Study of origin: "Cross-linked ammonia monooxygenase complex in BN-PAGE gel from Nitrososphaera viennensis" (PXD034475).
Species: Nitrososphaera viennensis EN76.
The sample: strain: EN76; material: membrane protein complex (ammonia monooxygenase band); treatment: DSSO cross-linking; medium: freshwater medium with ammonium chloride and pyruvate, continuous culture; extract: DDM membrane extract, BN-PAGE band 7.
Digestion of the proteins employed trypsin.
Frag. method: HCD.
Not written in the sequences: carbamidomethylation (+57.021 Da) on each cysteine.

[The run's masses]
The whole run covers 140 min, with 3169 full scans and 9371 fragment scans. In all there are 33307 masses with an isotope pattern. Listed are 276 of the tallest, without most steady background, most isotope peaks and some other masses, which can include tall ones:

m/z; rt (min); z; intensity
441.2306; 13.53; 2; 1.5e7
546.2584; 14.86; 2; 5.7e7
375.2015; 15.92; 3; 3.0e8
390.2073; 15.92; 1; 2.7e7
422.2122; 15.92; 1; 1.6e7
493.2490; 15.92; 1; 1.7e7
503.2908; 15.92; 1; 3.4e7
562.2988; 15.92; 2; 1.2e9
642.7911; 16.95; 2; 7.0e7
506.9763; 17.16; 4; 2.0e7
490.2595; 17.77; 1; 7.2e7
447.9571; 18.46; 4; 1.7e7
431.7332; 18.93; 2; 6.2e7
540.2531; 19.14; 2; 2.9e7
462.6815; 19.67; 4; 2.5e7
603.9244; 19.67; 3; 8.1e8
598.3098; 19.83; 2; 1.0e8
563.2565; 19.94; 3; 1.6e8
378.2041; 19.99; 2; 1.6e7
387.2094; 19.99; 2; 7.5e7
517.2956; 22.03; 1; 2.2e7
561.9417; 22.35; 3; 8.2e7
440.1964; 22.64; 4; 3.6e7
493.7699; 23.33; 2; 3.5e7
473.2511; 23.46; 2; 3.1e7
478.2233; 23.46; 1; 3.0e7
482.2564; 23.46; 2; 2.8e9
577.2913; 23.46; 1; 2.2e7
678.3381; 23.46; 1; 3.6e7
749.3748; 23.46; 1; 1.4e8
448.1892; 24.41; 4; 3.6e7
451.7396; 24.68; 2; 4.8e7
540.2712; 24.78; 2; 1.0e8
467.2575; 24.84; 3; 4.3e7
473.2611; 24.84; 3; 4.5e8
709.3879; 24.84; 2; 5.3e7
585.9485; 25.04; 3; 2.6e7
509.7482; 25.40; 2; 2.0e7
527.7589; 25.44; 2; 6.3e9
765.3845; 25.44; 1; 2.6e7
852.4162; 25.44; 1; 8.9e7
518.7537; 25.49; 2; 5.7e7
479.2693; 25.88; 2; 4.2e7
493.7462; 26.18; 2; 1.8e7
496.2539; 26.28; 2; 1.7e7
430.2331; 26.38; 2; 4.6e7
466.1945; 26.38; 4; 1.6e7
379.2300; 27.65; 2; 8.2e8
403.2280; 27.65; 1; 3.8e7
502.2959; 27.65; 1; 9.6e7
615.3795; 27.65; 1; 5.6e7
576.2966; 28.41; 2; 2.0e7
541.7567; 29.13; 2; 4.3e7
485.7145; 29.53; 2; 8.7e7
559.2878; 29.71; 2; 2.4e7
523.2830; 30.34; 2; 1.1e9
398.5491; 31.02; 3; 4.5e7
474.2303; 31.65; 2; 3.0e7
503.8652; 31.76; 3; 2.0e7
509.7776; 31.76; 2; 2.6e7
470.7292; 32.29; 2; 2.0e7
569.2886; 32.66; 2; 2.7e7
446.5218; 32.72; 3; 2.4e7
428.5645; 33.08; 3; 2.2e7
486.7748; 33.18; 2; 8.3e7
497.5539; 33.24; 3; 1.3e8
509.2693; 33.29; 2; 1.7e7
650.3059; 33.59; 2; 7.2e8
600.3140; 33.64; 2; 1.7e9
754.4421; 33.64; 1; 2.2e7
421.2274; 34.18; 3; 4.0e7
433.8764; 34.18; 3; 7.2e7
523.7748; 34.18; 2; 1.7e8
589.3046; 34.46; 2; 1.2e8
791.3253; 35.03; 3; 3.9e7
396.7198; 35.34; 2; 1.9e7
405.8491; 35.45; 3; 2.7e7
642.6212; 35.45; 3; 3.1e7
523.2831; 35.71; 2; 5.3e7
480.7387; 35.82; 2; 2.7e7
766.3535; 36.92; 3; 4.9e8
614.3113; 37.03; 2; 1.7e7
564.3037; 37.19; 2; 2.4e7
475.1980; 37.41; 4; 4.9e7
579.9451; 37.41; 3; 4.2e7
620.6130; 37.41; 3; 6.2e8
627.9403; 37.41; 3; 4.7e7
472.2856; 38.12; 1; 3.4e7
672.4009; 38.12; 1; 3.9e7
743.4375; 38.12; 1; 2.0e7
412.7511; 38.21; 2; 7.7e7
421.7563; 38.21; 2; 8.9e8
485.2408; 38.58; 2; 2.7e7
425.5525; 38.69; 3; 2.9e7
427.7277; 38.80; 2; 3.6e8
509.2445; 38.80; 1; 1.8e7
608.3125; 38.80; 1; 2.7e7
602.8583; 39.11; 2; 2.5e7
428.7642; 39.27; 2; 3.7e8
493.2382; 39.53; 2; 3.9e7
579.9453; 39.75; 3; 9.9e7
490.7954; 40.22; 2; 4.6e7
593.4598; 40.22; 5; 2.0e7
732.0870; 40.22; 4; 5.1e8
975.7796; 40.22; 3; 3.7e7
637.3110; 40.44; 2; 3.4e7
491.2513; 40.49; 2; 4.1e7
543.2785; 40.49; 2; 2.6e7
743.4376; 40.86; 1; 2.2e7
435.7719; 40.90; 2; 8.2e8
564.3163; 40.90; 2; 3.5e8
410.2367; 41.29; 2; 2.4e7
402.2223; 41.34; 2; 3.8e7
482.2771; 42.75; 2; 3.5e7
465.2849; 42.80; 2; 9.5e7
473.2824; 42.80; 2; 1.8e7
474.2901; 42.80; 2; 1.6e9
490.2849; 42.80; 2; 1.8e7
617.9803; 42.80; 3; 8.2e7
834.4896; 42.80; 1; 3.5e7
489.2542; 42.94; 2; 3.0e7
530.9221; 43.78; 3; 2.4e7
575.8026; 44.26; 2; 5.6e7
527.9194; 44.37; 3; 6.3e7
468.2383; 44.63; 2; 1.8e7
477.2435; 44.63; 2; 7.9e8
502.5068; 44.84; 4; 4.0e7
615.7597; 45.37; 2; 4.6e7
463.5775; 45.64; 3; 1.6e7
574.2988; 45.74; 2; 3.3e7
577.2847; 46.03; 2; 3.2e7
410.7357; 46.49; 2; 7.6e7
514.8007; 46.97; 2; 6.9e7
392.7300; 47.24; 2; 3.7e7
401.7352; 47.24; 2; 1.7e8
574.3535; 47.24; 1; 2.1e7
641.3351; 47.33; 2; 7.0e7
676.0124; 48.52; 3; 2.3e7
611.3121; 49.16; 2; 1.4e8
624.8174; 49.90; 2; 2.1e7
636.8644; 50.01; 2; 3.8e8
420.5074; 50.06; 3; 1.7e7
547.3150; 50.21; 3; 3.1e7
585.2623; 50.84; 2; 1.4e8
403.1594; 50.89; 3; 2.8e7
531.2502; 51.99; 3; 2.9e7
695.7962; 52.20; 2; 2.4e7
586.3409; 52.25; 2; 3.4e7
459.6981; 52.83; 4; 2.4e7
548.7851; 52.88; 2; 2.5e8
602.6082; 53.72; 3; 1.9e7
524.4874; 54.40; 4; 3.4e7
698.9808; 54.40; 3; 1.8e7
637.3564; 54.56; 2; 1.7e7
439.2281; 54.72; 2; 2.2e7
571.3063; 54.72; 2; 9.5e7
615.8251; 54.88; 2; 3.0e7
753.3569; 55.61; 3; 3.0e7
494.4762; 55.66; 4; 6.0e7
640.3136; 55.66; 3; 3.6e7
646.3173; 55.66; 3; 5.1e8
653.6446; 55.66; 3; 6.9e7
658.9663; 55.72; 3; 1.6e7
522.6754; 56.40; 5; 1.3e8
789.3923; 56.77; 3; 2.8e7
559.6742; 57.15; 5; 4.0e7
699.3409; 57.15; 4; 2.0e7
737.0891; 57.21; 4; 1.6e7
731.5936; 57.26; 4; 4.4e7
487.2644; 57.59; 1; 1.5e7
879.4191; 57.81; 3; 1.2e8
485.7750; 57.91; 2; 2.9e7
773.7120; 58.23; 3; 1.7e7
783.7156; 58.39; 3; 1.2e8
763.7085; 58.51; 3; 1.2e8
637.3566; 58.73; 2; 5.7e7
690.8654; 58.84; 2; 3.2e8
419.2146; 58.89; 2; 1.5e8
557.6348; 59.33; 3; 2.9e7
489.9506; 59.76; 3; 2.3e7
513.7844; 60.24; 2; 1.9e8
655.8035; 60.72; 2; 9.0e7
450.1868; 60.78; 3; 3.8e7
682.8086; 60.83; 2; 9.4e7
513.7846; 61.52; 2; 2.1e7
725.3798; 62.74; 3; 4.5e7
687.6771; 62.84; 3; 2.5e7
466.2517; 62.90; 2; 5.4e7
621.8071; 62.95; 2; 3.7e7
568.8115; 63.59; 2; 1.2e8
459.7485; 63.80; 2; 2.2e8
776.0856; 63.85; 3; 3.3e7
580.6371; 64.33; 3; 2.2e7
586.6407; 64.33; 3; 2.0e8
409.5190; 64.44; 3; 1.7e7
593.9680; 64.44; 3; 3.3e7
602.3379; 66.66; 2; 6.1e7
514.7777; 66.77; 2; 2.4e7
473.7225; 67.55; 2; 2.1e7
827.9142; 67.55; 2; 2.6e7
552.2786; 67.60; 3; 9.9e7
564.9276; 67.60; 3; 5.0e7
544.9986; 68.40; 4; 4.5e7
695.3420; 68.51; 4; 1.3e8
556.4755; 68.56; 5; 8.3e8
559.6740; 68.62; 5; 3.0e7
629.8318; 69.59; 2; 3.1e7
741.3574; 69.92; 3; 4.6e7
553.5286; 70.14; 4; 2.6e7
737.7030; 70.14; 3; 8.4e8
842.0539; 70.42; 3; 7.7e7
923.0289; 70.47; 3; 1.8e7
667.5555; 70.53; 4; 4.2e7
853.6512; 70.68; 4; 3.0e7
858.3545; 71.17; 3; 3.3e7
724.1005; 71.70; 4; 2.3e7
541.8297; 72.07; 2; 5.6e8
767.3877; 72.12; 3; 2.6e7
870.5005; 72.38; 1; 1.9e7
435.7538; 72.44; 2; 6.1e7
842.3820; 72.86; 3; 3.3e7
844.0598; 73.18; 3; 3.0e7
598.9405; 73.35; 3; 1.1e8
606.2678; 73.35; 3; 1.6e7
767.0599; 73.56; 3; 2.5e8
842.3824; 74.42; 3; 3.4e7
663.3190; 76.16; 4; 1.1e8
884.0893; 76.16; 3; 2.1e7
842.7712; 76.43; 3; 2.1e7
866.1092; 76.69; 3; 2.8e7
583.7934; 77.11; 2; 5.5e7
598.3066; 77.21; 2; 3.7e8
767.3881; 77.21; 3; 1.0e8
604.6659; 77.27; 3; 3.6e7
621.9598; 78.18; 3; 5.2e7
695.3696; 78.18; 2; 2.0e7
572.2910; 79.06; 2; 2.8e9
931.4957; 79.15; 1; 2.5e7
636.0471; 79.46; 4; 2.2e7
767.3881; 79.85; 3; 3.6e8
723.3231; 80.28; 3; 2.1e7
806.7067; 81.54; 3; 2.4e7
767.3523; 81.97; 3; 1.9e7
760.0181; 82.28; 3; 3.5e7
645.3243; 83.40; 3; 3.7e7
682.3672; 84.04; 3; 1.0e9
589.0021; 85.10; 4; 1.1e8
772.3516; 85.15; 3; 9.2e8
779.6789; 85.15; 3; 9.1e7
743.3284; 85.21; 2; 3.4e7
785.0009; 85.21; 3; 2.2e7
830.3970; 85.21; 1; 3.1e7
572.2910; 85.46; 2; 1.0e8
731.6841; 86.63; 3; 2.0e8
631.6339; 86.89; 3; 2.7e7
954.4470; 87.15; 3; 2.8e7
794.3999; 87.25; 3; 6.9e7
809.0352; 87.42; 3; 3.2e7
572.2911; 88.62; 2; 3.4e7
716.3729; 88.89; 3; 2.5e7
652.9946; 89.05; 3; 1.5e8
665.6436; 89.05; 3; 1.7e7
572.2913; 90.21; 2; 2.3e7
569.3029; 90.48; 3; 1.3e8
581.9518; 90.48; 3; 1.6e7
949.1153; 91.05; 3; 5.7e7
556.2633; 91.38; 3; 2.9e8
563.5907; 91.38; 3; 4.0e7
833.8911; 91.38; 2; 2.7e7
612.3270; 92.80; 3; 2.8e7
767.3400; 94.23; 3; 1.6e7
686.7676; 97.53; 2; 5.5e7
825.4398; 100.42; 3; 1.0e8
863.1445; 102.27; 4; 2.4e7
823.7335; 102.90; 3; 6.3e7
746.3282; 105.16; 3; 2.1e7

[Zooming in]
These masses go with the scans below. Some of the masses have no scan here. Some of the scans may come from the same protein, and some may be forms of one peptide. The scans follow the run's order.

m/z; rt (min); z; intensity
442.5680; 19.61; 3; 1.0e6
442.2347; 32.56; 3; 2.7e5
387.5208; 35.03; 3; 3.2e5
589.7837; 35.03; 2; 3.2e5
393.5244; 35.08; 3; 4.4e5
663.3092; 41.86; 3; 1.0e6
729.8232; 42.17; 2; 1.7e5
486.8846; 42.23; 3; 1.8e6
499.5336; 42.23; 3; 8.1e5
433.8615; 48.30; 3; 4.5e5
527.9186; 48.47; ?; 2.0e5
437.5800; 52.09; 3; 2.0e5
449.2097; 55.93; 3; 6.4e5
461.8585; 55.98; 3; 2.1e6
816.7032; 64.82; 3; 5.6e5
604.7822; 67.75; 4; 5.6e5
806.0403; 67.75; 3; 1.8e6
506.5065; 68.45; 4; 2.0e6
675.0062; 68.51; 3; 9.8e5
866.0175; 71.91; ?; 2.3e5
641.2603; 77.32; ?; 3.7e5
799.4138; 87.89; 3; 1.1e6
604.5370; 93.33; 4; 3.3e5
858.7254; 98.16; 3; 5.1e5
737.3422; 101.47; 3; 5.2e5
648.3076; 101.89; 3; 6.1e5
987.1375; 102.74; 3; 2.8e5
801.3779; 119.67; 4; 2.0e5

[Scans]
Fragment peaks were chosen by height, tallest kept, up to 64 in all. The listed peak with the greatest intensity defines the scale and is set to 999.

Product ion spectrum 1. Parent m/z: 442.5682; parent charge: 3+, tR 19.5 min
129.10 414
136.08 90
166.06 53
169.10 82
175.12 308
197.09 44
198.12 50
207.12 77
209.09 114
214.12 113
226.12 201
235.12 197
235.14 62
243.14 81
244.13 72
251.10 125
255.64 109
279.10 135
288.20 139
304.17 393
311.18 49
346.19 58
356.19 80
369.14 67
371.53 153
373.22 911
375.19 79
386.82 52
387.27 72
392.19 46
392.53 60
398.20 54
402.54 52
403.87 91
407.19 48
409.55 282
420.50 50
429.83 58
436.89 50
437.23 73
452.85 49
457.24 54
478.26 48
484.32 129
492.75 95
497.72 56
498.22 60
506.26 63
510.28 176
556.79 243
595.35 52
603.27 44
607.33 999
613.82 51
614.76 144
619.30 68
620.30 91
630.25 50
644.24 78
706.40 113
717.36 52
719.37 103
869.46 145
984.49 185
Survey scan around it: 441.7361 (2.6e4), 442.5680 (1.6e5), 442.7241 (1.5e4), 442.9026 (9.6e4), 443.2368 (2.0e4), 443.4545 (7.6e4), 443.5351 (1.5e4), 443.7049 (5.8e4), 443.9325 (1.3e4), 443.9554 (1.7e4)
Match: VNKDYVPHPTR
Est. probability: 99%
Fragment matches:
607.33: y5
373.22: y3
304.17: y5++
175.12: y1
409.55: y10+++
556.79: y9++
235.12: int. PH
984.49: y8
510.28: y4
371.53: y9+++
869.46: y7
279.10: int. DY
251.10: int. DY-CO
214.12: b2
706.40: y6
255.64: y4++
719.37: b6
492.75: y8++
620.30: b5
136.08: imm(Y)
243.14: int. NK
356.19: y3-NH3
207.12: int. PH-CO
437.23: precursor-NH3+++ isotope
244.13: int. KD
506.26: int. KDYV
457.24: b4
613.82: y10++
436.89: precursor-NH3+++
407.19: int. KDY
197.09: b2-NH3
603.27: b5-NH3

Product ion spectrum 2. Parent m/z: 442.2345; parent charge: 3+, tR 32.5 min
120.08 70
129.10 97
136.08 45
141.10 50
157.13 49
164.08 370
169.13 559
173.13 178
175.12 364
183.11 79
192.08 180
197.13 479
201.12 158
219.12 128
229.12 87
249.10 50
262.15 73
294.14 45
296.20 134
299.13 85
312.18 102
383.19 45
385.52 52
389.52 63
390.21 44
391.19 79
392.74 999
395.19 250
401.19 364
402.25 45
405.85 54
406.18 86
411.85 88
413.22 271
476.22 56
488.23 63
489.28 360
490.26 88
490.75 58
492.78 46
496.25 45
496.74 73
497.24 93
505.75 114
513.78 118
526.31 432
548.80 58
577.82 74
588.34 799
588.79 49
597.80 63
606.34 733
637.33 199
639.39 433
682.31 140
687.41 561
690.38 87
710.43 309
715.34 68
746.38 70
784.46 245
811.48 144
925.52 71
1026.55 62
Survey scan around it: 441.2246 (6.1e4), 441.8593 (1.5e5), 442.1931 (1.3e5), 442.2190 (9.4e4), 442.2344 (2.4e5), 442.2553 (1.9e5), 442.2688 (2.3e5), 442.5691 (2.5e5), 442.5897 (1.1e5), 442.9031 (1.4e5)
Match: IDGNNTAILTHR
Est. probability: 99%
Fragment matches:
639.39: y5
526.31: y4
175.12: y1
710.43: y6
413.22: y3
201.12: a2
811.48: y7
312.18: y2
229.12: b2
925.52: y8
597.80: y11-NH3++
548.80: y10++

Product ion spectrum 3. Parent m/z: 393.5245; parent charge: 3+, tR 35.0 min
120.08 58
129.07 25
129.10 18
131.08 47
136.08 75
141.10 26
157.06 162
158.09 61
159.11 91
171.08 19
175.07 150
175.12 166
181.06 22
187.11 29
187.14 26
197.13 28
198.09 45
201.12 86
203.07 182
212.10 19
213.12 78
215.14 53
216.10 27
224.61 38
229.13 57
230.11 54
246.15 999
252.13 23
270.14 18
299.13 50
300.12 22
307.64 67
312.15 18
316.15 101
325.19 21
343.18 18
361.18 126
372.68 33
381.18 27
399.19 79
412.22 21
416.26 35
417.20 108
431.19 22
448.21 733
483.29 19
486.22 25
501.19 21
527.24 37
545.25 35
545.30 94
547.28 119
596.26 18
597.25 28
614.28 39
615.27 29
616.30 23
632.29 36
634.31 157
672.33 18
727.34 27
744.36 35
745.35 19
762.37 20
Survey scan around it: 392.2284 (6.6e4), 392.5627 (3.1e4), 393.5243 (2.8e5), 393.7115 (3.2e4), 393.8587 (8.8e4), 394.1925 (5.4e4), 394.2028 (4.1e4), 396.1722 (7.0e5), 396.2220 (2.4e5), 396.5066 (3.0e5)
Match: SDLTQSVSDAR
Est. probability: 99%
Fragment matches:
246.15: y2
448.21: y4
203.07: b2
175.12: y1
634.31: y6
175.07: a2
361.18: y3
547.28: y5
417.20: b4
316.15: b3
159.11: int. SV-CO
399.19: b4-H2O
158.09: y1-NH3
229.13: y2-NH3
230.11: int. TQ
215.14: int. LT
614.28: b6-H2O
224.61: y4++
527.24: b5-H2O
632.29: b6
545.25: b5
744.36: y7-H2O
372.68: y7-H2O++
187.11: int. SV
197.13: int. LT-H2O
216.10: y4-NH3++
187.14: int. LT-CO
616.30: y6-H2O
431.19: y4-NH3
762.37: y7
212.10: int. TQ-H2O
745.35: y7-NH3

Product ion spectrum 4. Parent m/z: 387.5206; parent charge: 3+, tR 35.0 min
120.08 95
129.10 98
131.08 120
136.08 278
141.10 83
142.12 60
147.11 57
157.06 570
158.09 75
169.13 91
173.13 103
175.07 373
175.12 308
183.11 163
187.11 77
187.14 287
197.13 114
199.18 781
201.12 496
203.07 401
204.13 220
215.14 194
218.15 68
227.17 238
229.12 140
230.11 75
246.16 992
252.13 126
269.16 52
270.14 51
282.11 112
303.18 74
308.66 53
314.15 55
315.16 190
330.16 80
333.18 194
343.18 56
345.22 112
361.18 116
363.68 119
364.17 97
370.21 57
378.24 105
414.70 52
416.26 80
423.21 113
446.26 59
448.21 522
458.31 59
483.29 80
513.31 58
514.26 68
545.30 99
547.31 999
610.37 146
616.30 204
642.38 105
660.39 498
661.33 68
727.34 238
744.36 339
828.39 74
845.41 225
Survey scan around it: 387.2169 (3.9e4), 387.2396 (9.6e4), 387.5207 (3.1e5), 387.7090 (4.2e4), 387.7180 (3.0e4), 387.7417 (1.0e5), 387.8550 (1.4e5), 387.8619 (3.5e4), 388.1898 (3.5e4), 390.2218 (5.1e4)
Compared with scan 3, this peptide measures about 18.01 Da lighter. Recurring here: that scan's b2, y1, y2, y3 and y4. Moved by the same mass: scan 3's y6 to 616.30, y7 to 744.36.
Match: SDLTQS[-18.0106]VSDAR
Est. probability: 85%
Fragment matches:
246.16: y2
448.21: y4
203.07: b2
175.07: a2
744.36: y7
175.12: y1
727.34: y7-NH3
845.41: y8
616.30: y6
363.68: y7-H2O++
361.18: y3
423.21: y8++
364.17: y7-NH3++
330.16: int. DLT
158.09: y1-NH3
828.39: y8-NH3
308.66: y6++
414.70: y8-NH3++

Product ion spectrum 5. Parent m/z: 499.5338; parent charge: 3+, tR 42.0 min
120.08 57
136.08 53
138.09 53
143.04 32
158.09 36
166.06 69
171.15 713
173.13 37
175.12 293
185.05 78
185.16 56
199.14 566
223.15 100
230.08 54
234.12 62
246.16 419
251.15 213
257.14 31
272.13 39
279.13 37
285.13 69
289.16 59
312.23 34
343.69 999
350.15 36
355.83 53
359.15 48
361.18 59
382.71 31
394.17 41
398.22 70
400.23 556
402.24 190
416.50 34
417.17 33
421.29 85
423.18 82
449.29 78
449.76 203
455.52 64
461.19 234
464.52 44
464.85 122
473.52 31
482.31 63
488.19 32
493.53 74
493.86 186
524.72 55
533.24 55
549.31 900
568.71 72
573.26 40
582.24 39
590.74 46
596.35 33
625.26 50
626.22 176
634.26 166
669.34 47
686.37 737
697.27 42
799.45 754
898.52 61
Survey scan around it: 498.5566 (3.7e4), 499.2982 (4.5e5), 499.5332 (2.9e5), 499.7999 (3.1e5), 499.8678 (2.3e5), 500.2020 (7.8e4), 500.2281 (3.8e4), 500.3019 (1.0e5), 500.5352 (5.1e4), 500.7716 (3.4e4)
Match: DNSDQIVNPDDAR with a calcium ion in place of two protons (+37.947 Da) (unlocalised)
Est. probability: 90%
Fragment matches:
246.16: y2
175.12: y1
461.19: y12+++
493.86: precursor-NH3+++
634.26: y11++
423.18: y11+++
493.53: precursor-H2O+++
361.18: y3
533.24: y9++
524.72: y9-NH3++
230.08: b2
625.26: y11-H2O++
590.74: y10++
394.17: y10+++
582.24: y10-NH3++
158.09: y1-NH3

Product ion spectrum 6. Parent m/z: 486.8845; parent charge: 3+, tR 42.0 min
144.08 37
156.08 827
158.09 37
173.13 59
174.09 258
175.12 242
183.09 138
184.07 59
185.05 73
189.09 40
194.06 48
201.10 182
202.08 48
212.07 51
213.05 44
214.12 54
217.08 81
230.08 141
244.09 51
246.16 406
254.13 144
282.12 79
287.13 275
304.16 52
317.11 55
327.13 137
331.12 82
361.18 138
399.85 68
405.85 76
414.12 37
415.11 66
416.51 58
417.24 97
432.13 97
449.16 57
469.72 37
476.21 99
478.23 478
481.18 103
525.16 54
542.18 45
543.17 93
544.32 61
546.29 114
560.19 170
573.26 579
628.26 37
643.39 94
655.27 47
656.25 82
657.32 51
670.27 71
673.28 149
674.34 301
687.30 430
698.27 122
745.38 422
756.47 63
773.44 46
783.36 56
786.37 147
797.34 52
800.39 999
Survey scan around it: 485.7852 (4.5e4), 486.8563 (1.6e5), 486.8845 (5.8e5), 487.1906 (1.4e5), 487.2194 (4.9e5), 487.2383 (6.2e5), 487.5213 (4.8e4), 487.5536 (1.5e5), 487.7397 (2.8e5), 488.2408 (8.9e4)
Against scan 5, this peptide measures about 37.95 Da lighter. Recurring here: that scan's b2, y1, y2 and y3.
Match: DNSDQIVNPDDAR
Est. probability: 99%
Fragment matches:
573.26: y5
687.30: y6
246.16: y2
287.13: y5++
175.12: y1
560.19: b5
673.28: b6
786.37: y7
230.08: b2
361.18: y3
327.13: int. NPD
476.21: y4
432.13: b4
543.17: b5-NH3
656.25: b6-NH3
331.12: int. SDQ
670.27: y6-NH3
415.11: b4-NH3
317.11: b3
212.07: b2-H2O
202.08: a2
655.27: b6-H2O
542.18: b5-H2O
213.05: b2-NH3
414.12: b4-H2O
158.09: y1-NH3

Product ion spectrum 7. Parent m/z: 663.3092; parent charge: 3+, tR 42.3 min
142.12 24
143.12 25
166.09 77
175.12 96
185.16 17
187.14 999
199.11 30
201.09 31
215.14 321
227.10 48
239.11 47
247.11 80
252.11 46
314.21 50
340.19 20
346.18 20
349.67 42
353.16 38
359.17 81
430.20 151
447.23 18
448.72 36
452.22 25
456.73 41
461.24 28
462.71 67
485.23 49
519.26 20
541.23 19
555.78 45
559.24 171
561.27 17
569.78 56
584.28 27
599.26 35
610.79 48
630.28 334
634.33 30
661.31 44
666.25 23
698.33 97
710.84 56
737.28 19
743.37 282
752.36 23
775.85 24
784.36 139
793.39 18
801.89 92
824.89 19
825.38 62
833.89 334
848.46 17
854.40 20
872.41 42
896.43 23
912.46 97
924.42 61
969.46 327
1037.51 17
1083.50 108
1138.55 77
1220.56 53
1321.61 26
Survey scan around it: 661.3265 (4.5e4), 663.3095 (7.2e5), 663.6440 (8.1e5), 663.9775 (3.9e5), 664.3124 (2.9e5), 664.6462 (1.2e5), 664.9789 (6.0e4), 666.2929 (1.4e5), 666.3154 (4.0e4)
Match: no confident match

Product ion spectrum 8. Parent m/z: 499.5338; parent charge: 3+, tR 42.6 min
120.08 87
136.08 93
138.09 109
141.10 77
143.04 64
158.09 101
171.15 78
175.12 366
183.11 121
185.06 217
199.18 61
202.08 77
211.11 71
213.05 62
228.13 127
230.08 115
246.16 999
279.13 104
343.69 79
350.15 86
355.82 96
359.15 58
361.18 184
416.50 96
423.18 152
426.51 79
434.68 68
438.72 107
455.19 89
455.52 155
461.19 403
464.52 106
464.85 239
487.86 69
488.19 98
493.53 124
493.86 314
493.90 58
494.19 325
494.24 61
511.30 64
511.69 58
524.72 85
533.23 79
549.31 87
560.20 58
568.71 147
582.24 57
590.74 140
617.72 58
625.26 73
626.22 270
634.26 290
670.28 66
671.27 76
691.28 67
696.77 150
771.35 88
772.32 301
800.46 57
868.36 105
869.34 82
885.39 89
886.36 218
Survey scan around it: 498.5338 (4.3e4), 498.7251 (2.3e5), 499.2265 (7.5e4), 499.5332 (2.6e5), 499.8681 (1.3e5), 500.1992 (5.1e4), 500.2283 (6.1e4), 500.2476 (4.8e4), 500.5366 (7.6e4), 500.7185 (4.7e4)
Match: none found

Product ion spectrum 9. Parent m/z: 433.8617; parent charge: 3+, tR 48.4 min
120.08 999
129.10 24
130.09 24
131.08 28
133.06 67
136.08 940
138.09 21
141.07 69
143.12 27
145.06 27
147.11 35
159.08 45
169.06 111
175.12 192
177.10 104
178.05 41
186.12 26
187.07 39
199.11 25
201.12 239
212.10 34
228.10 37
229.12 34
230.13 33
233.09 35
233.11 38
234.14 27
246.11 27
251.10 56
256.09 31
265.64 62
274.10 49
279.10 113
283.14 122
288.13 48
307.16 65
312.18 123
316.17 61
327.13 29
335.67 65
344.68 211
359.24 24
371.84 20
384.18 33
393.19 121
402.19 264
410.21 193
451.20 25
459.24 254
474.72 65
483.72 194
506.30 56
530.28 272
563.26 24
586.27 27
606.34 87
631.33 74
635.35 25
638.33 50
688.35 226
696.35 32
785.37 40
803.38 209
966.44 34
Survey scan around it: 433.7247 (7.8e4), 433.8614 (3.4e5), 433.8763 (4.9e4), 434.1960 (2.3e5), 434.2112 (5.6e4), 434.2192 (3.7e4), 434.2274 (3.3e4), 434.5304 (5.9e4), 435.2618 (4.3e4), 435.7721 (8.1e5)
Match: EGFYDGTAFHR
Est. probability: 99%
Fragment matches:
120.08: imm(F)
136.08: imm(Y)
530.28: y4
402.19: y7++
459.24: y3
688.35: y6
344.68: y6++
803.38: y7
483.72: y8++
175.12: y1
312.18: y2
393.19: y7-H2O++
279.10: int. YD
169.06: b2-H2O
631.33: y5
335.67: y6-H2O++
307.16: y5-H2O++
474.72: y8-H2O++
265.64: y4++
316.17: y5++
251.10: int. YD-CO
274.10: int. DGT
159.08: a2
785.37: y7-H2O
187.07: b2
966.44: y8
230.13: y3++
256.09: int. DGT-H2O
371.84: y9+++

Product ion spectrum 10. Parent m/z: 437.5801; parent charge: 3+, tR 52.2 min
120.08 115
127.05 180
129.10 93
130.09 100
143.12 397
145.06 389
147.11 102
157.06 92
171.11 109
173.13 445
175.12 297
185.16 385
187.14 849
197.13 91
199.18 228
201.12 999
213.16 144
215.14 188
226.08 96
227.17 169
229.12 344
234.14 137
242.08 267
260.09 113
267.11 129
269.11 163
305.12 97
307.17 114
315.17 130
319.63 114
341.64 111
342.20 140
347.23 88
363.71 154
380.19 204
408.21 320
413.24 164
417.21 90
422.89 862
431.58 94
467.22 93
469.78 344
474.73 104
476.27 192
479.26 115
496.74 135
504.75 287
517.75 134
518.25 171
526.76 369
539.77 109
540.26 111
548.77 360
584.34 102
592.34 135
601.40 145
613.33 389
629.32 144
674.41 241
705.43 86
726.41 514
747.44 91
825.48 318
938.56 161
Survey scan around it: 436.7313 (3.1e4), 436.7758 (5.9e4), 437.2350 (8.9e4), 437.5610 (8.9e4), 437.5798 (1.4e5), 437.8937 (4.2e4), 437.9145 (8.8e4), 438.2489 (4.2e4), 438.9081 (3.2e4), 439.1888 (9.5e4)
Match: GSDILVIHEISK
Est. probability: 99%
Fragment matches:
726.41: y6
613.33: y5
145.06: b2
469.78: y8++
825.48: y7
242.08: b3-H2O
380.19: int. IHE
476.27: y4
127.05: b2-H2O
413.24: y7++
938.56: y8
363.71: y6++
342.20: int. DIL
234.14: y2
479.26: int. VIHE
307.17: y5++
260.09: b3
147.11: y1
130.09: y1-NH3
431.58: precursor-H2O+++
129.10: y1-H2O
467.22: int. HEIS
347.23: y3

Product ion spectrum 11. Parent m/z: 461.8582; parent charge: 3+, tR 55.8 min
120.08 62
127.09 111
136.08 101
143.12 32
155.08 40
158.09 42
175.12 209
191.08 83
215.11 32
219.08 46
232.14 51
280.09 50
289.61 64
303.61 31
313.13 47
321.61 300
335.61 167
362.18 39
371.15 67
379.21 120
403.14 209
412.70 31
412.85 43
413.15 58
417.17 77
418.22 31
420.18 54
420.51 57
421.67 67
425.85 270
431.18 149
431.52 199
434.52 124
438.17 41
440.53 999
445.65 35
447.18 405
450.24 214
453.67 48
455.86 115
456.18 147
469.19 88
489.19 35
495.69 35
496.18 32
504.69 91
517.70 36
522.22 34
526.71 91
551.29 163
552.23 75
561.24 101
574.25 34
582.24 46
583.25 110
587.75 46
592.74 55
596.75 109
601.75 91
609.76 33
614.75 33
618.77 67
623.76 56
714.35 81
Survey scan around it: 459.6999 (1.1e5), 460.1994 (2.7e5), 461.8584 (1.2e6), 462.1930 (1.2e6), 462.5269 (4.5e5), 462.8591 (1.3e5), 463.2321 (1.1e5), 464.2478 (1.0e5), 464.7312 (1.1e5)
Match: M[+15.9949]ALDGQYTAFGR with a calcium ion in place of two protons (+37.947 Da) (unlocalised)
Est. probability: 90%
Fragment matches:
440.53: precursor-CH4SO+++
450.24: y4
175.12: y1
551.29: y5
456.18: precursor-NH3+++
379.21: y3
455.86: precursor-H2O+++
583.25: y10++
136.08: imm(Y)
526.71: y9++
191.08: a2
714.35: y6
618.77: y11++
120.08: imm(F)
232.14: y2
219.08: b2
412.85: y11+++
158.09: y1-NH3
155.08: b2-CH4SO
362.18: y3-NH3
517.70: y9-H2O++
574.25: y10-H2O++
609.76: y11-H2O++
215.11: y2-NH3
412.70: y7-H2O++

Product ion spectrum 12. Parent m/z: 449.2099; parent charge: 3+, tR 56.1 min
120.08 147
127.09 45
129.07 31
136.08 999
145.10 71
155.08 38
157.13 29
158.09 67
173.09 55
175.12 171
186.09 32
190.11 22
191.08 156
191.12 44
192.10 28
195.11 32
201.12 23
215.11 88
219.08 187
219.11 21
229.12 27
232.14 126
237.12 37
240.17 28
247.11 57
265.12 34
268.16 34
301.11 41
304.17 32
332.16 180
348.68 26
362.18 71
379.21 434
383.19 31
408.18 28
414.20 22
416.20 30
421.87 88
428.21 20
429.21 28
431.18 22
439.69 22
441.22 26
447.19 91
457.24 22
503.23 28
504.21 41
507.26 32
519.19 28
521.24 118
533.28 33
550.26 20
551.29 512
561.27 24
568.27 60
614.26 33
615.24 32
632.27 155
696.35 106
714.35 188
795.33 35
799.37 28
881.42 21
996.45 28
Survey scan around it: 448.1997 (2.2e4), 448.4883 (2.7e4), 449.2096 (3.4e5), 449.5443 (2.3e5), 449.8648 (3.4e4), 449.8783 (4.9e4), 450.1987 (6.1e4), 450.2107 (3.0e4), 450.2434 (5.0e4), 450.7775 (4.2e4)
Relative to scan 11, the neutral mass is about 37.94 Da lighter. Recurring here: scan 11's b2, y1, y2, y3, y5 and y6.
Match: M[+15.9949]ALDGQYTAFGR
Est. probability: 99%
Fragment matches:
136.08: imm(Y)
551.29: y5
379.21: y3
714.35: y6
219.08: b2
332.16: b3
175.12: y1
191.08: a2
632.27: b6
120.08: imm(F)
232.14: y2
696.35: y6-H2O
447.19: b4
215.11: y2-NH3
145.10: int. TA-CO
362.18: y3-NH3
158.09: y1-NH3
568.27: b6-CH4SO
247.11: int. YT-H2O
173.09: int. TA
191.12: int. AF-CO
504.21: b5
301.11: int. DGQ
155.08: b2-CH4SO
237.12: int. YT-CO
795.33: b7
268.16: b3-CH4SO
265.12: int. YT
614.26: b6-H2O
533.28: y5-H2O
615.24: b6-NH3
304.17: a3
186.09: int. GQ
383.19: b4-CH4SO
996.45: y9-H2O
229.12: int. LD
441.22: y8-H2O++
348.68: y6-H2O++
201.12: int. LD-CO
414.20: int. LDGQ
190.11: y3++
881.42: y8-H2O
219.11: int. AF

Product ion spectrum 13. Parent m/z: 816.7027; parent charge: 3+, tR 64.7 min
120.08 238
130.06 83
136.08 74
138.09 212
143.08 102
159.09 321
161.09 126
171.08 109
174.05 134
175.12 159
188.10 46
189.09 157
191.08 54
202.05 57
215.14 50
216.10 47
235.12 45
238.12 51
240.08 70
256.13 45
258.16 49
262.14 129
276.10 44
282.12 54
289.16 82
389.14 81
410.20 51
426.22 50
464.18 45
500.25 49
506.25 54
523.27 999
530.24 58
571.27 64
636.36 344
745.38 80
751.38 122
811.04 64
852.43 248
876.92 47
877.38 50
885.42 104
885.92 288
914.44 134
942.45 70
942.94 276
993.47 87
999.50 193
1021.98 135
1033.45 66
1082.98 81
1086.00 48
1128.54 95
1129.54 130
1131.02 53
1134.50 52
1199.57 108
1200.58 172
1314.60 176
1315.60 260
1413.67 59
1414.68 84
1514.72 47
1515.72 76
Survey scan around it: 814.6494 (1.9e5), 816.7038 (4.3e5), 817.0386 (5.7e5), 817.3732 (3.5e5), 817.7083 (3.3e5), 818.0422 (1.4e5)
Match: STW[+31.9898]GTGGPGTTVDAEFTDIPHNR
Est. probability: 90%
Fragment matches:
523.27: y4
636.36: y5
159.09: imm(W)
1315.60: y11 isotope
852.43: y7
120.08: imm(F)
999.50: y8
1314.60: y11
175.12: y1
189.09: b2
1129.54: y9 isotope
262.14: y4++
161.09: a2
751.38: y6
171.08: b2-H2O
1199.57: y10
885.42: y16++
1128.54: y9
1414.68: y12 isotope
289.16: y2
389.14: b3-H2O
1515.72: y13 isotope
942.45: y18++
571.27: int. PGTTVD
1413.67: y12
506.25: y4-NH3
1134.50: b12
238.12: int. PGT-H2O
426.22: y3
500.25: y8++
216.10: int. GTG
1514.72: y13
235.12: int. PH
256.13: int. PGT
464.18: b4
276.10: int. W[+31.9898]G

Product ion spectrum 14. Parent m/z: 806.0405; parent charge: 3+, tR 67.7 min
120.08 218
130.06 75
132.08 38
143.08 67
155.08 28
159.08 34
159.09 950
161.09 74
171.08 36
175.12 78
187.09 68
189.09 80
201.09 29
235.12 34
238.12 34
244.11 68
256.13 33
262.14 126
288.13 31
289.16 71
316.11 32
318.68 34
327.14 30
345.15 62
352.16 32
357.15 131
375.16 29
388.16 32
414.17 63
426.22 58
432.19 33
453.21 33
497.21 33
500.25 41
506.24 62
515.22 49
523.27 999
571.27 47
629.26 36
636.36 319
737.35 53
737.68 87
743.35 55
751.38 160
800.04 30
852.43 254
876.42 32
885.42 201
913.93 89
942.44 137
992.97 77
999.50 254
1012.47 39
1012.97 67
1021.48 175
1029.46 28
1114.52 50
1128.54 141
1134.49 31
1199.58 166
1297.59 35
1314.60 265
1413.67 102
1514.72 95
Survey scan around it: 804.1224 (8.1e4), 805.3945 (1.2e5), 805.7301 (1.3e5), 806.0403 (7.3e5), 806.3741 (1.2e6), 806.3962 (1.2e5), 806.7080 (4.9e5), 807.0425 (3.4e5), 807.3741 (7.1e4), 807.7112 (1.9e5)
Compared with scan 13, this peptide measures about 31.99 Da lighter. The peaks in common include that scan's y8++, y9, y10, y11, y12, y13, y16++ and y18++. Shifted by that mass: that scan's b4 to 432.19.
Match: STWGTGGPGTTVDAEFTDIPHNR
Est. probability: 99%
Fragment matches:
523.27: y4
159.09: imm(W)
636.36: y5
1314.60: y11
999.50: y8
852.43: y7
120.08: imm(F)
885.42: y16++
1021.48: y20++
1199.58: y10
751.38: y6
1128.54: y9
942.44: y18++
357.15: b3-H2O
262.14: y4++
1413.67: y12
1514.72: y13
913.93: y17++
189.09: b2
175.12: y1
992.97: y19++
161.09: a2
289.16: y2
244.11: int. WG
1012.97: y20-NH3++
414.17: b4-H2O
506.24: y4-NH3
345.15: int. TWG
426.22: y3
743.35: y21+++
1114.52: y21++
515.22: b5-H2O
571.27: int. PGTTVD
500.25: y8++
1012.47: y20-H2O++
171.08: b2-H2O
629.26: b7-H2O
159.08: int. GT
318.68: y5++
238.12: int. PGT-H2O
235.12: int. PH
432.19: b4
256.13: int. PGT
876.42: y16-H2O++
316.11: int. DAE
288.13: int. TW
327.14: int. TWG-H2O
800.04: precursor-H2O+++
375.16: b3
201.09: int. AE
155.08: int. GP

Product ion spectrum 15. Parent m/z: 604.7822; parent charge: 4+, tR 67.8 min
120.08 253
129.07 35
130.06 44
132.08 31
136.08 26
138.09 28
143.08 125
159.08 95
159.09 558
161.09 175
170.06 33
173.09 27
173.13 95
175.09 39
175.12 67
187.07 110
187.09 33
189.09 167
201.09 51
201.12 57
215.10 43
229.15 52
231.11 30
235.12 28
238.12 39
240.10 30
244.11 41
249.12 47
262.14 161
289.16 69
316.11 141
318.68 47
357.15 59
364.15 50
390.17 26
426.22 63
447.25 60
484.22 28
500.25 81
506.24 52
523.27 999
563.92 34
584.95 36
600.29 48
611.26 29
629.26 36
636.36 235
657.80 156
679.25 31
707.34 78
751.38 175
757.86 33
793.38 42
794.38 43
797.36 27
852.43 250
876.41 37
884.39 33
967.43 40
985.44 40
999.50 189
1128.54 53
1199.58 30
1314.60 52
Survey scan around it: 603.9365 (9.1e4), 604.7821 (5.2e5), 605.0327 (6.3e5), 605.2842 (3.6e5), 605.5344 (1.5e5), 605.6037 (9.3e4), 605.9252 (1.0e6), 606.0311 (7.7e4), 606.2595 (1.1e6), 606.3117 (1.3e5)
The same neutral mass as scan 14, at another charge and at about the same time. Recurring here: that scan's y5++, y6, y7, y8, y8++, y9, y10 and y11.
Match: STWGTGGPGTTVDAEFTDIPHNR
Est. probability: 99%
Fragment matches:
523.27: y4
159.09: imm(W)
120.08: imm(F)
852.43: y7
636.36: y5
999.50: y8
751.38: y6
161.09: a2
189.09: b2
262.14: y4++
657.80: y11++
316.11: int. DAE
187.07: int. DA
173.13: int. TV-CO
159.08: int. GT
500.25: y8++
707.34: y12++
289.16: y2
175.12: y1
426.22: y3
357.15: b3-H2O
201.12: int. TV
1128.54: y9
1314.60: y11
506.24: y4-NH3
201.09: int. AE
364.15: int. FTD
600.29: y10++
318.68: y5++
249.12: int. FT
215.10: int. VD
244.11: int. WG
985.44: b11-H2O
876.41: y16-H2O++
629.26: b7-H2O
884.39: b10-H2O
757.86: y13++
231.11: int. FT-H2O
1199.58: y10
235.12: int. PH
173.09: int. AE-CO

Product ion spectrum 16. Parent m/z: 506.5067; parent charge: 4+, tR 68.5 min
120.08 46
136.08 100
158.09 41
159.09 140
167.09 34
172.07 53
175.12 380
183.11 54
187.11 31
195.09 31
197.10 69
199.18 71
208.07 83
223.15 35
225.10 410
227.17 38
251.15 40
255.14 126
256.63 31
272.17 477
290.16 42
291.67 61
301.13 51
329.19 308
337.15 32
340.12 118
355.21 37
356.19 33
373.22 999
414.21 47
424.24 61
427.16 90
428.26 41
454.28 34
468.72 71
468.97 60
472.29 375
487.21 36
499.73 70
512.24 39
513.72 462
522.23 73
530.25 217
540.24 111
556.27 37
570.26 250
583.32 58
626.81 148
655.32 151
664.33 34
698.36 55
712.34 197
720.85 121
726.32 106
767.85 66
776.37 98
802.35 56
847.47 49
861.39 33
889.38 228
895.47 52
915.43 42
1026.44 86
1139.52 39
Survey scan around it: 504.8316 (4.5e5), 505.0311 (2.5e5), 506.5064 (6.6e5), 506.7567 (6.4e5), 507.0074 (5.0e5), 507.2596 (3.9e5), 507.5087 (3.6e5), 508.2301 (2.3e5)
Match: SHDSLWYHILGNQVTPR
Est. probability: 99%
Fragment matches:
373.22: y3
272.17: y2
513.72: b8++
225.10: b2
175.12: y1
472.29: y4
570.26: b9++
889.38: b7
712.34: b12++
655.32: b11++
626.81: b10++
159.09: imm(W)
255.14: y2-NH3
340.12: b3
540.24: b5
726.32: b6
136.08: imm(Y)
776.37: b13++
427.16: b4
1026.44: b8
522.23: b5-H2O
199.18: int. IL-CO
197.10: a2
767.85: b13-NH3++
291.67: y5-H2O++
583.32: y5-NH3
172.07: int. GN
301.13: int. YH
414.21: int. YHI
158.09: y1-NH3
251.15: int. HI
1139.52: b9
512.24: a5
227.17: int. IL
355.21: y3-H2O
487.21: int. WYH
223.15: int. HI-CO
454.28: y4-H2O
861.39: a7
356.19: y3-NH3
187.11: y3++

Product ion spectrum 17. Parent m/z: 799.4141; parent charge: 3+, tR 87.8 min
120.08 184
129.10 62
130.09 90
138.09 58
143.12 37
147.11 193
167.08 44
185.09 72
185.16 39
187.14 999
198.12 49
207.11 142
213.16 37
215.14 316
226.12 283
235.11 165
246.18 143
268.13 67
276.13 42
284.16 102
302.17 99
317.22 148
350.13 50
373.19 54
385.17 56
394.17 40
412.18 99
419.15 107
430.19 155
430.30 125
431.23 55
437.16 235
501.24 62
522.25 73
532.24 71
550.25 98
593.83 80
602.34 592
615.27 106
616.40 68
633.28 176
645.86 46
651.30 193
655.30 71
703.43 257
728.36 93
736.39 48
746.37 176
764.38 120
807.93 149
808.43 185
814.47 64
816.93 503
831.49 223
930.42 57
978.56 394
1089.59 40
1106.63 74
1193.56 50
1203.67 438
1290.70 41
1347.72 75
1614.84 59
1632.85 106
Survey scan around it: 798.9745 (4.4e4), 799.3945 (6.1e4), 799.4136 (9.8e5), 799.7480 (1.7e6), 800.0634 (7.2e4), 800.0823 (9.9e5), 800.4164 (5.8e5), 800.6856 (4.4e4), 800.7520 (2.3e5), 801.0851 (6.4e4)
Match: TISFSDIPSTGSPQFQSSVLAVK
Est. probability: 99%
Fragment matches:
187.14: a2
602.34: y11++
816.93: y16++
1203.67: y11
978.56: y9
215.14: b2
226.12: int. PQ
703.43: y7
437.16: int. SFSD
831.49: y8
147.11: y1
651.30: b6
808.43: y16-H2O++ isotope
120.08: imm(F)
746.37: b7-H2O
633.28: b6-H2O
235.11: int. SF
430.19: int. PSTGS
807.93: y16-H2O++
317.22: y3
246.18: y2
207.11: int. SF-CO
430.30: y4
764.38: b7
1632.85: y16
284.16: b3-H2O
302.17: b3
130.09: y1-NH3
593.83: y11-NH3++
1347.72: y13
1106.63: y10
185.09: int. PS
616.40: y6
814.47: y8-NH3
129.10: y1-H2O
501.24: int. PQFQ
1614.84: y16-H2O
431.23: b4-H2O
373.19: int. PQF
1193.56: b12
350.13: int. FSD
198.12: int. PQ-CO
736.39: a7
645.86: y12++
167.08: int. PS-H2O
276.13: int. QF
1290.70: y12
1089.59: y10-NH3
185.16: int. VL-CO
213.16: int. VL

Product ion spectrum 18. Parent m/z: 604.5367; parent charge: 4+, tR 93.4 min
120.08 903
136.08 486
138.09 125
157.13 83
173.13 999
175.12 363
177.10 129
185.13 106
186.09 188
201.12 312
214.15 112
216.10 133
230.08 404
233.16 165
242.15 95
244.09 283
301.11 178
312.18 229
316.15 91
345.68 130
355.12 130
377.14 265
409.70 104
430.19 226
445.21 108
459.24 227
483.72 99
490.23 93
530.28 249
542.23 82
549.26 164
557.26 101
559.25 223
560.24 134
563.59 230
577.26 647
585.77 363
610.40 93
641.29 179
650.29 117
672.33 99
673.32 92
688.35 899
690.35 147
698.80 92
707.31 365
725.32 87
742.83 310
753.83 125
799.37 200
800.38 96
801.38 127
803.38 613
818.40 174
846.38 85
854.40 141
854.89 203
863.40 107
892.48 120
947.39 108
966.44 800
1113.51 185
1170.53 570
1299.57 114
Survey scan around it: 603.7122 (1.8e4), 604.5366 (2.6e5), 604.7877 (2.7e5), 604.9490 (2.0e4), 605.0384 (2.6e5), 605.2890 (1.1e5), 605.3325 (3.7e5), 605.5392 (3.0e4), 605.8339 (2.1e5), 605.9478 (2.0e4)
Against scan 9, the neutral mass is about 1115.55 Da heavier. The peaks in common include that scan's y1, y2, y3, y4, y6, y7, y8 and y8++.
Match: TVDNFIQLANEGFYDGTAFHR
Est. probability: 99%
Fragment matches:
173.13: a2
120.08: imm(F)
688.35: y6
966.44: y8
577.26: b5
803.38: y7
1170.53: y10
136.08: imm(Y)
230.08: int. DN
707.31: y12++
175.12: y1
585.77: y10++
201.12: b2
742.83: y13++
244.09: int. NE
377.14: int. DNF
530.28: y4
312.18: y2
459.24: y3
430.19: b4
559.25: b5-H2O
854.89: y15-NH3++
799.37: y14++
186.09: int. AN
1113.51: y9
641.29: y11-H2O++
301.11: int. NEG
818.40: b7
549.26: a5
690.35: b6
854.40: y15-H2O++
560.24: b5-NH3
216.10: int. NE-CO
801.38: b7-NH3
650.29: y11++
1299.57: y11
214.15: int. IQ-CO
863.40: y15++
185.13: int. LA
557.26: y9++
483.72: y8++
672.33: b6-H2O
800.38: b7-H2O
242.15: int. IQ
490.23: int. DNFI
673.32: b6-NH3
698.80: y12-NH3++
316.15: b3
157.13: int. LA-CO

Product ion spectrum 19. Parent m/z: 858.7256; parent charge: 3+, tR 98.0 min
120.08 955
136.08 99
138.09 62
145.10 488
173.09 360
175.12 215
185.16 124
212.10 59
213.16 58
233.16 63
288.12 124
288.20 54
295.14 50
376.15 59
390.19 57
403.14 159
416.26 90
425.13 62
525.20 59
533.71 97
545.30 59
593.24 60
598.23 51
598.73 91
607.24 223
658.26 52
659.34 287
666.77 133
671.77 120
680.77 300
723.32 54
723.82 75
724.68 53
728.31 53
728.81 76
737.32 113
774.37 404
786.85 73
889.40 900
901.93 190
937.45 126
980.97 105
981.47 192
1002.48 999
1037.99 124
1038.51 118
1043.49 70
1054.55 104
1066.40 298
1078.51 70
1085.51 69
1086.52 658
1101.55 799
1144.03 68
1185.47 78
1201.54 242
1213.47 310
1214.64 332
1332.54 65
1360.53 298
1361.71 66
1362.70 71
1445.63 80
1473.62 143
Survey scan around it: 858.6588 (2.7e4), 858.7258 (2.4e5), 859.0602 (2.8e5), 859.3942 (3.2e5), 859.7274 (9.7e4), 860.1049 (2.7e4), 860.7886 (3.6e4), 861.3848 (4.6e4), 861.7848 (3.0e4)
Match: unassigned

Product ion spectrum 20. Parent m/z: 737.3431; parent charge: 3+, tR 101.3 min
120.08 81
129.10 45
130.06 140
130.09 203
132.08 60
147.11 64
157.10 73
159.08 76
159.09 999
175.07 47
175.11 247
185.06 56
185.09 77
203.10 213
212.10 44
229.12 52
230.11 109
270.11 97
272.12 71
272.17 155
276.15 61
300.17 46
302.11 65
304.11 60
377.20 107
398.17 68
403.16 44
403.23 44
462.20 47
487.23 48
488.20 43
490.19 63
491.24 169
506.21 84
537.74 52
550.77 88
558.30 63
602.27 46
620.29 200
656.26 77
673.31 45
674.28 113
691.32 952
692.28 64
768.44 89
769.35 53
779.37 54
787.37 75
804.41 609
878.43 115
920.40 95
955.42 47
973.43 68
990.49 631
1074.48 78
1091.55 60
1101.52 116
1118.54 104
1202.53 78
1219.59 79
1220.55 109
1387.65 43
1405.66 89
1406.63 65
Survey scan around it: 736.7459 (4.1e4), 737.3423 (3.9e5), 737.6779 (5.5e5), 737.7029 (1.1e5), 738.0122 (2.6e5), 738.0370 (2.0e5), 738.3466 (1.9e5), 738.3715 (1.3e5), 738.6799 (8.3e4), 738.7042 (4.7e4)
Match: TTSTDWIDATQWIAENTEK
Est. probability: 99%
Fragment matches:
159.09: imm(W)
691.32: y6
990.49: y8
804.41: y7
175.11: a2
203.10: b2
130.09: y1-NH3
620.29: y5
491.24: y4
272.17: int. WI-CO
1101.52: y9-NH3
674.28: b6-H2O
1220.55: b11
230.11: int. TQ
377.20: y3
1118.54: y9
920.40: b8
1405.66: y12
550.77: y9-H2O++
506.21: b5
1219.59: y10
1202.53: b11-H2O
1074.48: b10-H2O
185.09: b2-H2O
272.12: b3-H2O
973.43: b9-H2O
1406.63: b12
302.11: int. DW
692.28: b6
147.11: y1
490.19: int. STDW
276.15: y2
304.11: int. STD
229.12: int. ID
487.23: y8-NH3++
602.27: y5-H2O
300.17: int. WI
673.31: y6-H2O
129.10: y1-H2O
212.10: int. TQ-H2O
403.16: int. TDW
488.20: b5-H2O
1387.65: y12-H2O

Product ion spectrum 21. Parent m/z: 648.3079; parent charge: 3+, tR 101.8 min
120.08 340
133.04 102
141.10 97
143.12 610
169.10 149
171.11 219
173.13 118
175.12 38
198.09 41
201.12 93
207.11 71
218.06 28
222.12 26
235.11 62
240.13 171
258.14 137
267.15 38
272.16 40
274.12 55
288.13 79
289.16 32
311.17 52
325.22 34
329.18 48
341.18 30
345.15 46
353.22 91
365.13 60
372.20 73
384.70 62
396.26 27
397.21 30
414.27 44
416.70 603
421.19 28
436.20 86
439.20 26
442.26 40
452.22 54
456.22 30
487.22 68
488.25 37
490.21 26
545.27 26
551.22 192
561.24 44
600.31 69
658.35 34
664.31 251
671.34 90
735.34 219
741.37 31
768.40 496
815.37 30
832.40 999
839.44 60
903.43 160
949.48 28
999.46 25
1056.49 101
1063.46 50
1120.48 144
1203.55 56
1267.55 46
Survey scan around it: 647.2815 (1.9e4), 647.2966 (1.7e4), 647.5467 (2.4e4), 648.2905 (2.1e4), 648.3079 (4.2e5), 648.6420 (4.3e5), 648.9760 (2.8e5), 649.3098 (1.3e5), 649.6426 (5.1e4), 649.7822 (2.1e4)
Match: GISLASFFGCAPALDM[+15.9949]NR
Est. probability: 99%
Fragment matches:
832.40: y7
143.12: a2
416.70: y7++
768.40: y7-CH4SO
120.08: imm(F)
664.31: y5
171.11: b2
735.34: y6
551.22: y4
240.13: b3-H2O
903.43: y8
169.10: int. AP
1120.48: y10
258.14: b3
173.13: int. IS-CO
133.04: imm(C(cam))
1056.49: y10-CH4SO
141.10: int. AP-CO
201.12: int. IS
353.22: b4-H2O
671.34: y6-CH4SO
436.20: y3
372.20: y3-CH4SO
207.11: int. SF-CO
600.31: y5-CH4SO
487.22: y4-CH4SO
235.11: int. SF
384.70: y7-CH4SO++
365.13: int. FGC
839.44: y8-CH4SO
1203.55: y11-CH4SO
452.22: y8++
1063.46: y9
1267.55: y11
414.27: a5
442.26: b5
272.16: int. SLA
175.12: y1
658.35: b7-H2O
289.16: y2
815.37: y7-NH3
397.21: int. PALD
218.06: int. GC
439.20: int. SFFG
999.46: y9-CH4SO

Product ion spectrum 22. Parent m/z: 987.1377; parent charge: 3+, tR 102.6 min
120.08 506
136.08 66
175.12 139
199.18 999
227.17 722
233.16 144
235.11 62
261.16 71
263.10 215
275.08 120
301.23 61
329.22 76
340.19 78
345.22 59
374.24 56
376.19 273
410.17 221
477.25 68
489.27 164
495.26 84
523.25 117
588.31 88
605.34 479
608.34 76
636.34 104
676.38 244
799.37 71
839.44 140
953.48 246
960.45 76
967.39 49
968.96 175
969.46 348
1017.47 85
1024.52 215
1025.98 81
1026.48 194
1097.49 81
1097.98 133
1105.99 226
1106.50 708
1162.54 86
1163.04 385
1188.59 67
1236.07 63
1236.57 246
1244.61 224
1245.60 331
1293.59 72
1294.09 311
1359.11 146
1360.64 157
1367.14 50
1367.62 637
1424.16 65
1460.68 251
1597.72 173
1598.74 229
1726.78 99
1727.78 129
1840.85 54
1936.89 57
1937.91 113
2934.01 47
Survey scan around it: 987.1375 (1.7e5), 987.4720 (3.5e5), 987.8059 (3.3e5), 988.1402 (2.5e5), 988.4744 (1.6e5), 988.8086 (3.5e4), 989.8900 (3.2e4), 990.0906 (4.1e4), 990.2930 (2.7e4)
Match: ILFDFICNPIEHTDGYANYAPYGLR
Est. probability: 99%
Fragment matches:
199.18: a2
227.17: b2
120.08: imm(F)
605.34: y5
969.46: y17++ isotope
1245.60: y11 isotope
376.19: int. LFD
1460.68: y13
953.48: y8
676.38: y6
1105.99: y19++
1244.61: y11
410.17: int. FDF
263.10: int. FD
1024.52: y9
1026.48: y18++ isotope
968.96: y17++
1597.72: y14
489.27: b4
233.16: int. LF-CO
839.44: y7
175.12: y1
1097.98: y19-NH3++ isotope
1727.78: y15 isotope
275.08: int. CN
523.25: int. LFDF
636.34: b5
1726.78: y15
588.31: y5-NH3
1162.54: y20++
1017.47: y18-NH3++
1025.98: y18++
1097.49: y19-NH3++
340.19: int. PIE
960.45: y17-NH3++
608.34: a5
1293.59: y22++
261.16: int. LF
799.37: y14++
477.25: y8++
136.08: imm(Y)
1236.07: y21++
235.11: int. YA
345.22: y3
374.24: b3

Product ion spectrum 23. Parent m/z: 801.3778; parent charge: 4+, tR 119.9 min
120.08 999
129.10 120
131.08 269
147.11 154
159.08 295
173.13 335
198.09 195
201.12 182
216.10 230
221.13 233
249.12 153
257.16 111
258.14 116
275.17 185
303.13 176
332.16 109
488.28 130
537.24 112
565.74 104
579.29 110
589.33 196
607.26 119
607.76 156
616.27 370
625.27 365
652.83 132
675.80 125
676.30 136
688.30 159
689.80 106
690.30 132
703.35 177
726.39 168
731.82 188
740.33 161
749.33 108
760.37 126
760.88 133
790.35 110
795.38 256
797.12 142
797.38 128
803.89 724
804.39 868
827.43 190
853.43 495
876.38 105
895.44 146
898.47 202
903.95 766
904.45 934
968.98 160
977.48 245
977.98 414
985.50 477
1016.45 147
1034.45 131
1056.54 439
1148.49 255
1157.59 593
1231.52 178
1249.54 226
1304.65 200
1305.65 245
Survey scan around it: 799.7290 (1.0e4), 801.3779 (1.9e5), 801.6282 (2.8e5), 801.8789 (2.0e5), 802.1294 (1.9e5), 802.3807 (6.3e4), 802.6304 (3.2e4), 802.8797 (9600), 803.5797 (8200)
Match: ASGTYAHTSGTNTFTVSNTFTASATHTNVQK
Est. probability: 99%
Fragment matches:
120.08: imm(F)
904.45: y17++ isotope
804.39: y15++ isotope
903.95: y17++
803.89: y15++
1157.59: y11
853.43: y16++
985.50: y9
1056.54: y10
977.98: y18++ isotope
616.27: b13-H2O++
625.27: b13++
173.13: int. TV-CO
159.08: b2
131.08: a2
795.38: y15-NH3++
1148.49: b12
977.48: y18++
1305.65: y12 isotope
221.13: int. TF-CO
216.10: b3
1249.54: b13
898.47: y8
1304.65: y12
589.33: y5
198.09: b3-H2O
827.43: y7
275.17: y2
201.12: int. TV
1231.52: b13-H2O
703.35: y13++
303.13: int. SNT
726.39: y6
740.33: b15-H2O++
968.98: y18-NH3++
688.30: b7
147.11: y1
249.12: int. TF
895.44: y17-NH3++
797.12: precursor-NH3++++
760.88: y14++ isotope
652.83: y12++
690.30: b14-NH3++
1034.45: b11
488.28: y4
797.38: precursor-NH3++++ isotope
760.37: y14++
129.10: y1-H2O
258.14: y2-NH3
257.16: y2-H2O
790.35: b16-NH3++
579.29: y11++
749.33: b15++
689.80: b14-H2O++
876.38: b9
565.74: b12-H2O++

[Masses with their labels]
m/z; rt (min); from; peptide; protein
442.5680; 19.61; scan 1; VNKDYVPHPTR; dolichyl-phosphooligosaccharide-protein glycotransferase (A0A060HUN4)
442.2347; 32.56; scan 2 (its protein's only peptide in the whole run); IDGNNTAILTHR; gltX (rests on one peptide)
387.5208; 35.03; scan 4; SDLTQS[-18.0106]VSDAR; Uncharacterized protein (A0A060HR06)
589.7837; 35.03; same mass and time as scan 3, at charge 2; SDLTQSVSDAR; Uncharacterized protein (A0A060HR06)
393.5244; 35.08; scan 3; SDLTQSVSDAR; Uncharacterized protein (A0A060HR06)
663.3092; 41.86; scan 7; unlabelled; -
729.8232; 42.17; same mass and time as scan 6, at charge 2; DNSDQIVNPDDAR; dolichyl-phosphooligosaccharide-protein glycotransferase (A0A060HUN4)
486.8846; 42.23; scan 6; DNSDQIVNPDDAR; dolichyl-phosphooligosaccharide-protein glycotransferase (A0A060HUN4)
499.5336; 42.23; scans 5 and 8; DNSDQIVNPDDAR, carrying a calcium ion in place of two protons (+37.947 Da) at an undetermined site; dolichyl-phosphooligosaccharide-protein glycotransferase (A0A060HUN4)
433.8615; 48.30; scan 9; EGFYDGTAFHR; dolichyl-phosphooligosaccharide-protein glycotransferase (A0A060HUN4)
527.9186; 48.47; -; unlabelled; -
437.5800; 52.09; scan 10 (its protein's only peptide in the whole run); GSDILVIHEISK; Uncharacterized protein (A0A060HJU1) (rests on one peptide)
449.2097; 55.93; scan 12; M[+15.9949]ALDGQYTAFGR; dolichyl-phosphooligosaccharide-protein glycotransferase (A0A060HUN4)
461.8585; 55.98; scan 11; M[+15.9949]ALDGQYTAFGR, carrying a calcium ion in place of two protons (+37.947 Da) at an undetermined site; dolichyl-phosphooligosaccharide-protein glycotransferase (A0A060HUN4)
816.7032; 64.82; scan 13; STW[+31.9898]GTGGPGTTVDAEFTDIPHNR; dolichyl-phosphooligosaccharide-protein glycotransferase (A0A060HUN4)
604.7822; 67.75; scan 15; STWGTGGPGTTVDAEFTDIPHNR; dolichyl-phosphooligosaccharide-protein glycotransferase (A0A060HUN4)
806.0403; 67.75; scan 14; STWGTGGPGTTVDAEFTDIPHNR; dolichyl-phosphooligosaccharide-protein glycotransferase (A0A060HUN4)
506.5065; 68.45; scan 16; SHDSLWYHILGNQVTPR; Radical SAM domain protein (A0A060HKS1)
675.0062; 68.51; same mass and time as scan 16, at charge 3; SHDSLWYHILGNQVTPR; Radical SAM domain protein (A0A060HKS1)
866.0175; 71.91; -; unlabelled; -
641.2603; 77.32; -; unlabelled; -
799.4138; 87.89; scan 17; TISFSDIPSTGSPQFQSSVLAVK; Uncharacterized protein (A0A060HR06)
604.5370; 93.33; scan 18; TVDNFIQLANEGFYDGTAFHR; dolichyl-phosphooligosaccharide-protein glycotransferase (A0A060HUN4)
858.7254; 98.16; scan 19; unlabelled; -
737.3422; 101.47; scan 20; TTSTDWIDATQWIAENTEK; dolichyl-phosphooligosaccharide-protein glycotransferase (A0A060HUN4)
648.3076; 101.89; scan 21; GISLASFFGCAPALDM[+15.9949]NR; Radical SAM domain protein (A0A060HKS1)
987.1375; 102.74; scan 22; ILFDFICNPIEHTDGYANYAPYGLR; Radical SAM domain protein (A0A060HKS1)
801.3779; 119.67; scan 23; ASGTYAHTSGTNTFTVSNTFTASATHTNVQK; Uncharacterized protein (A0A060HF89)

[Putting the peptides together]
- Scans 1, 5, 6, 9, 11, 12, 13, 14, 15, 18 and 20: 7 peptides of dolichyl-phosphooligosaccharide-protein glycotransferase (NVIE_025270, A0A060HUN4). These scans cover residues 499-517, 721-731, 772-792, 814-836, 867-878 and 900-912 of its 921 residues.
- Scans 3, 4 and 17: 2 peptides of Uncharacterized protein (NVIE_016730, A0A060HR06). These scans cover residues 129-151 and 276-286 of its 340 residues.
- Scans 16, 21 and 22: 3 peptides of Radical SAM domain protein (NVIE_028400, A0A060HKS1). These scans cover residues 21-80 of its 575 residues.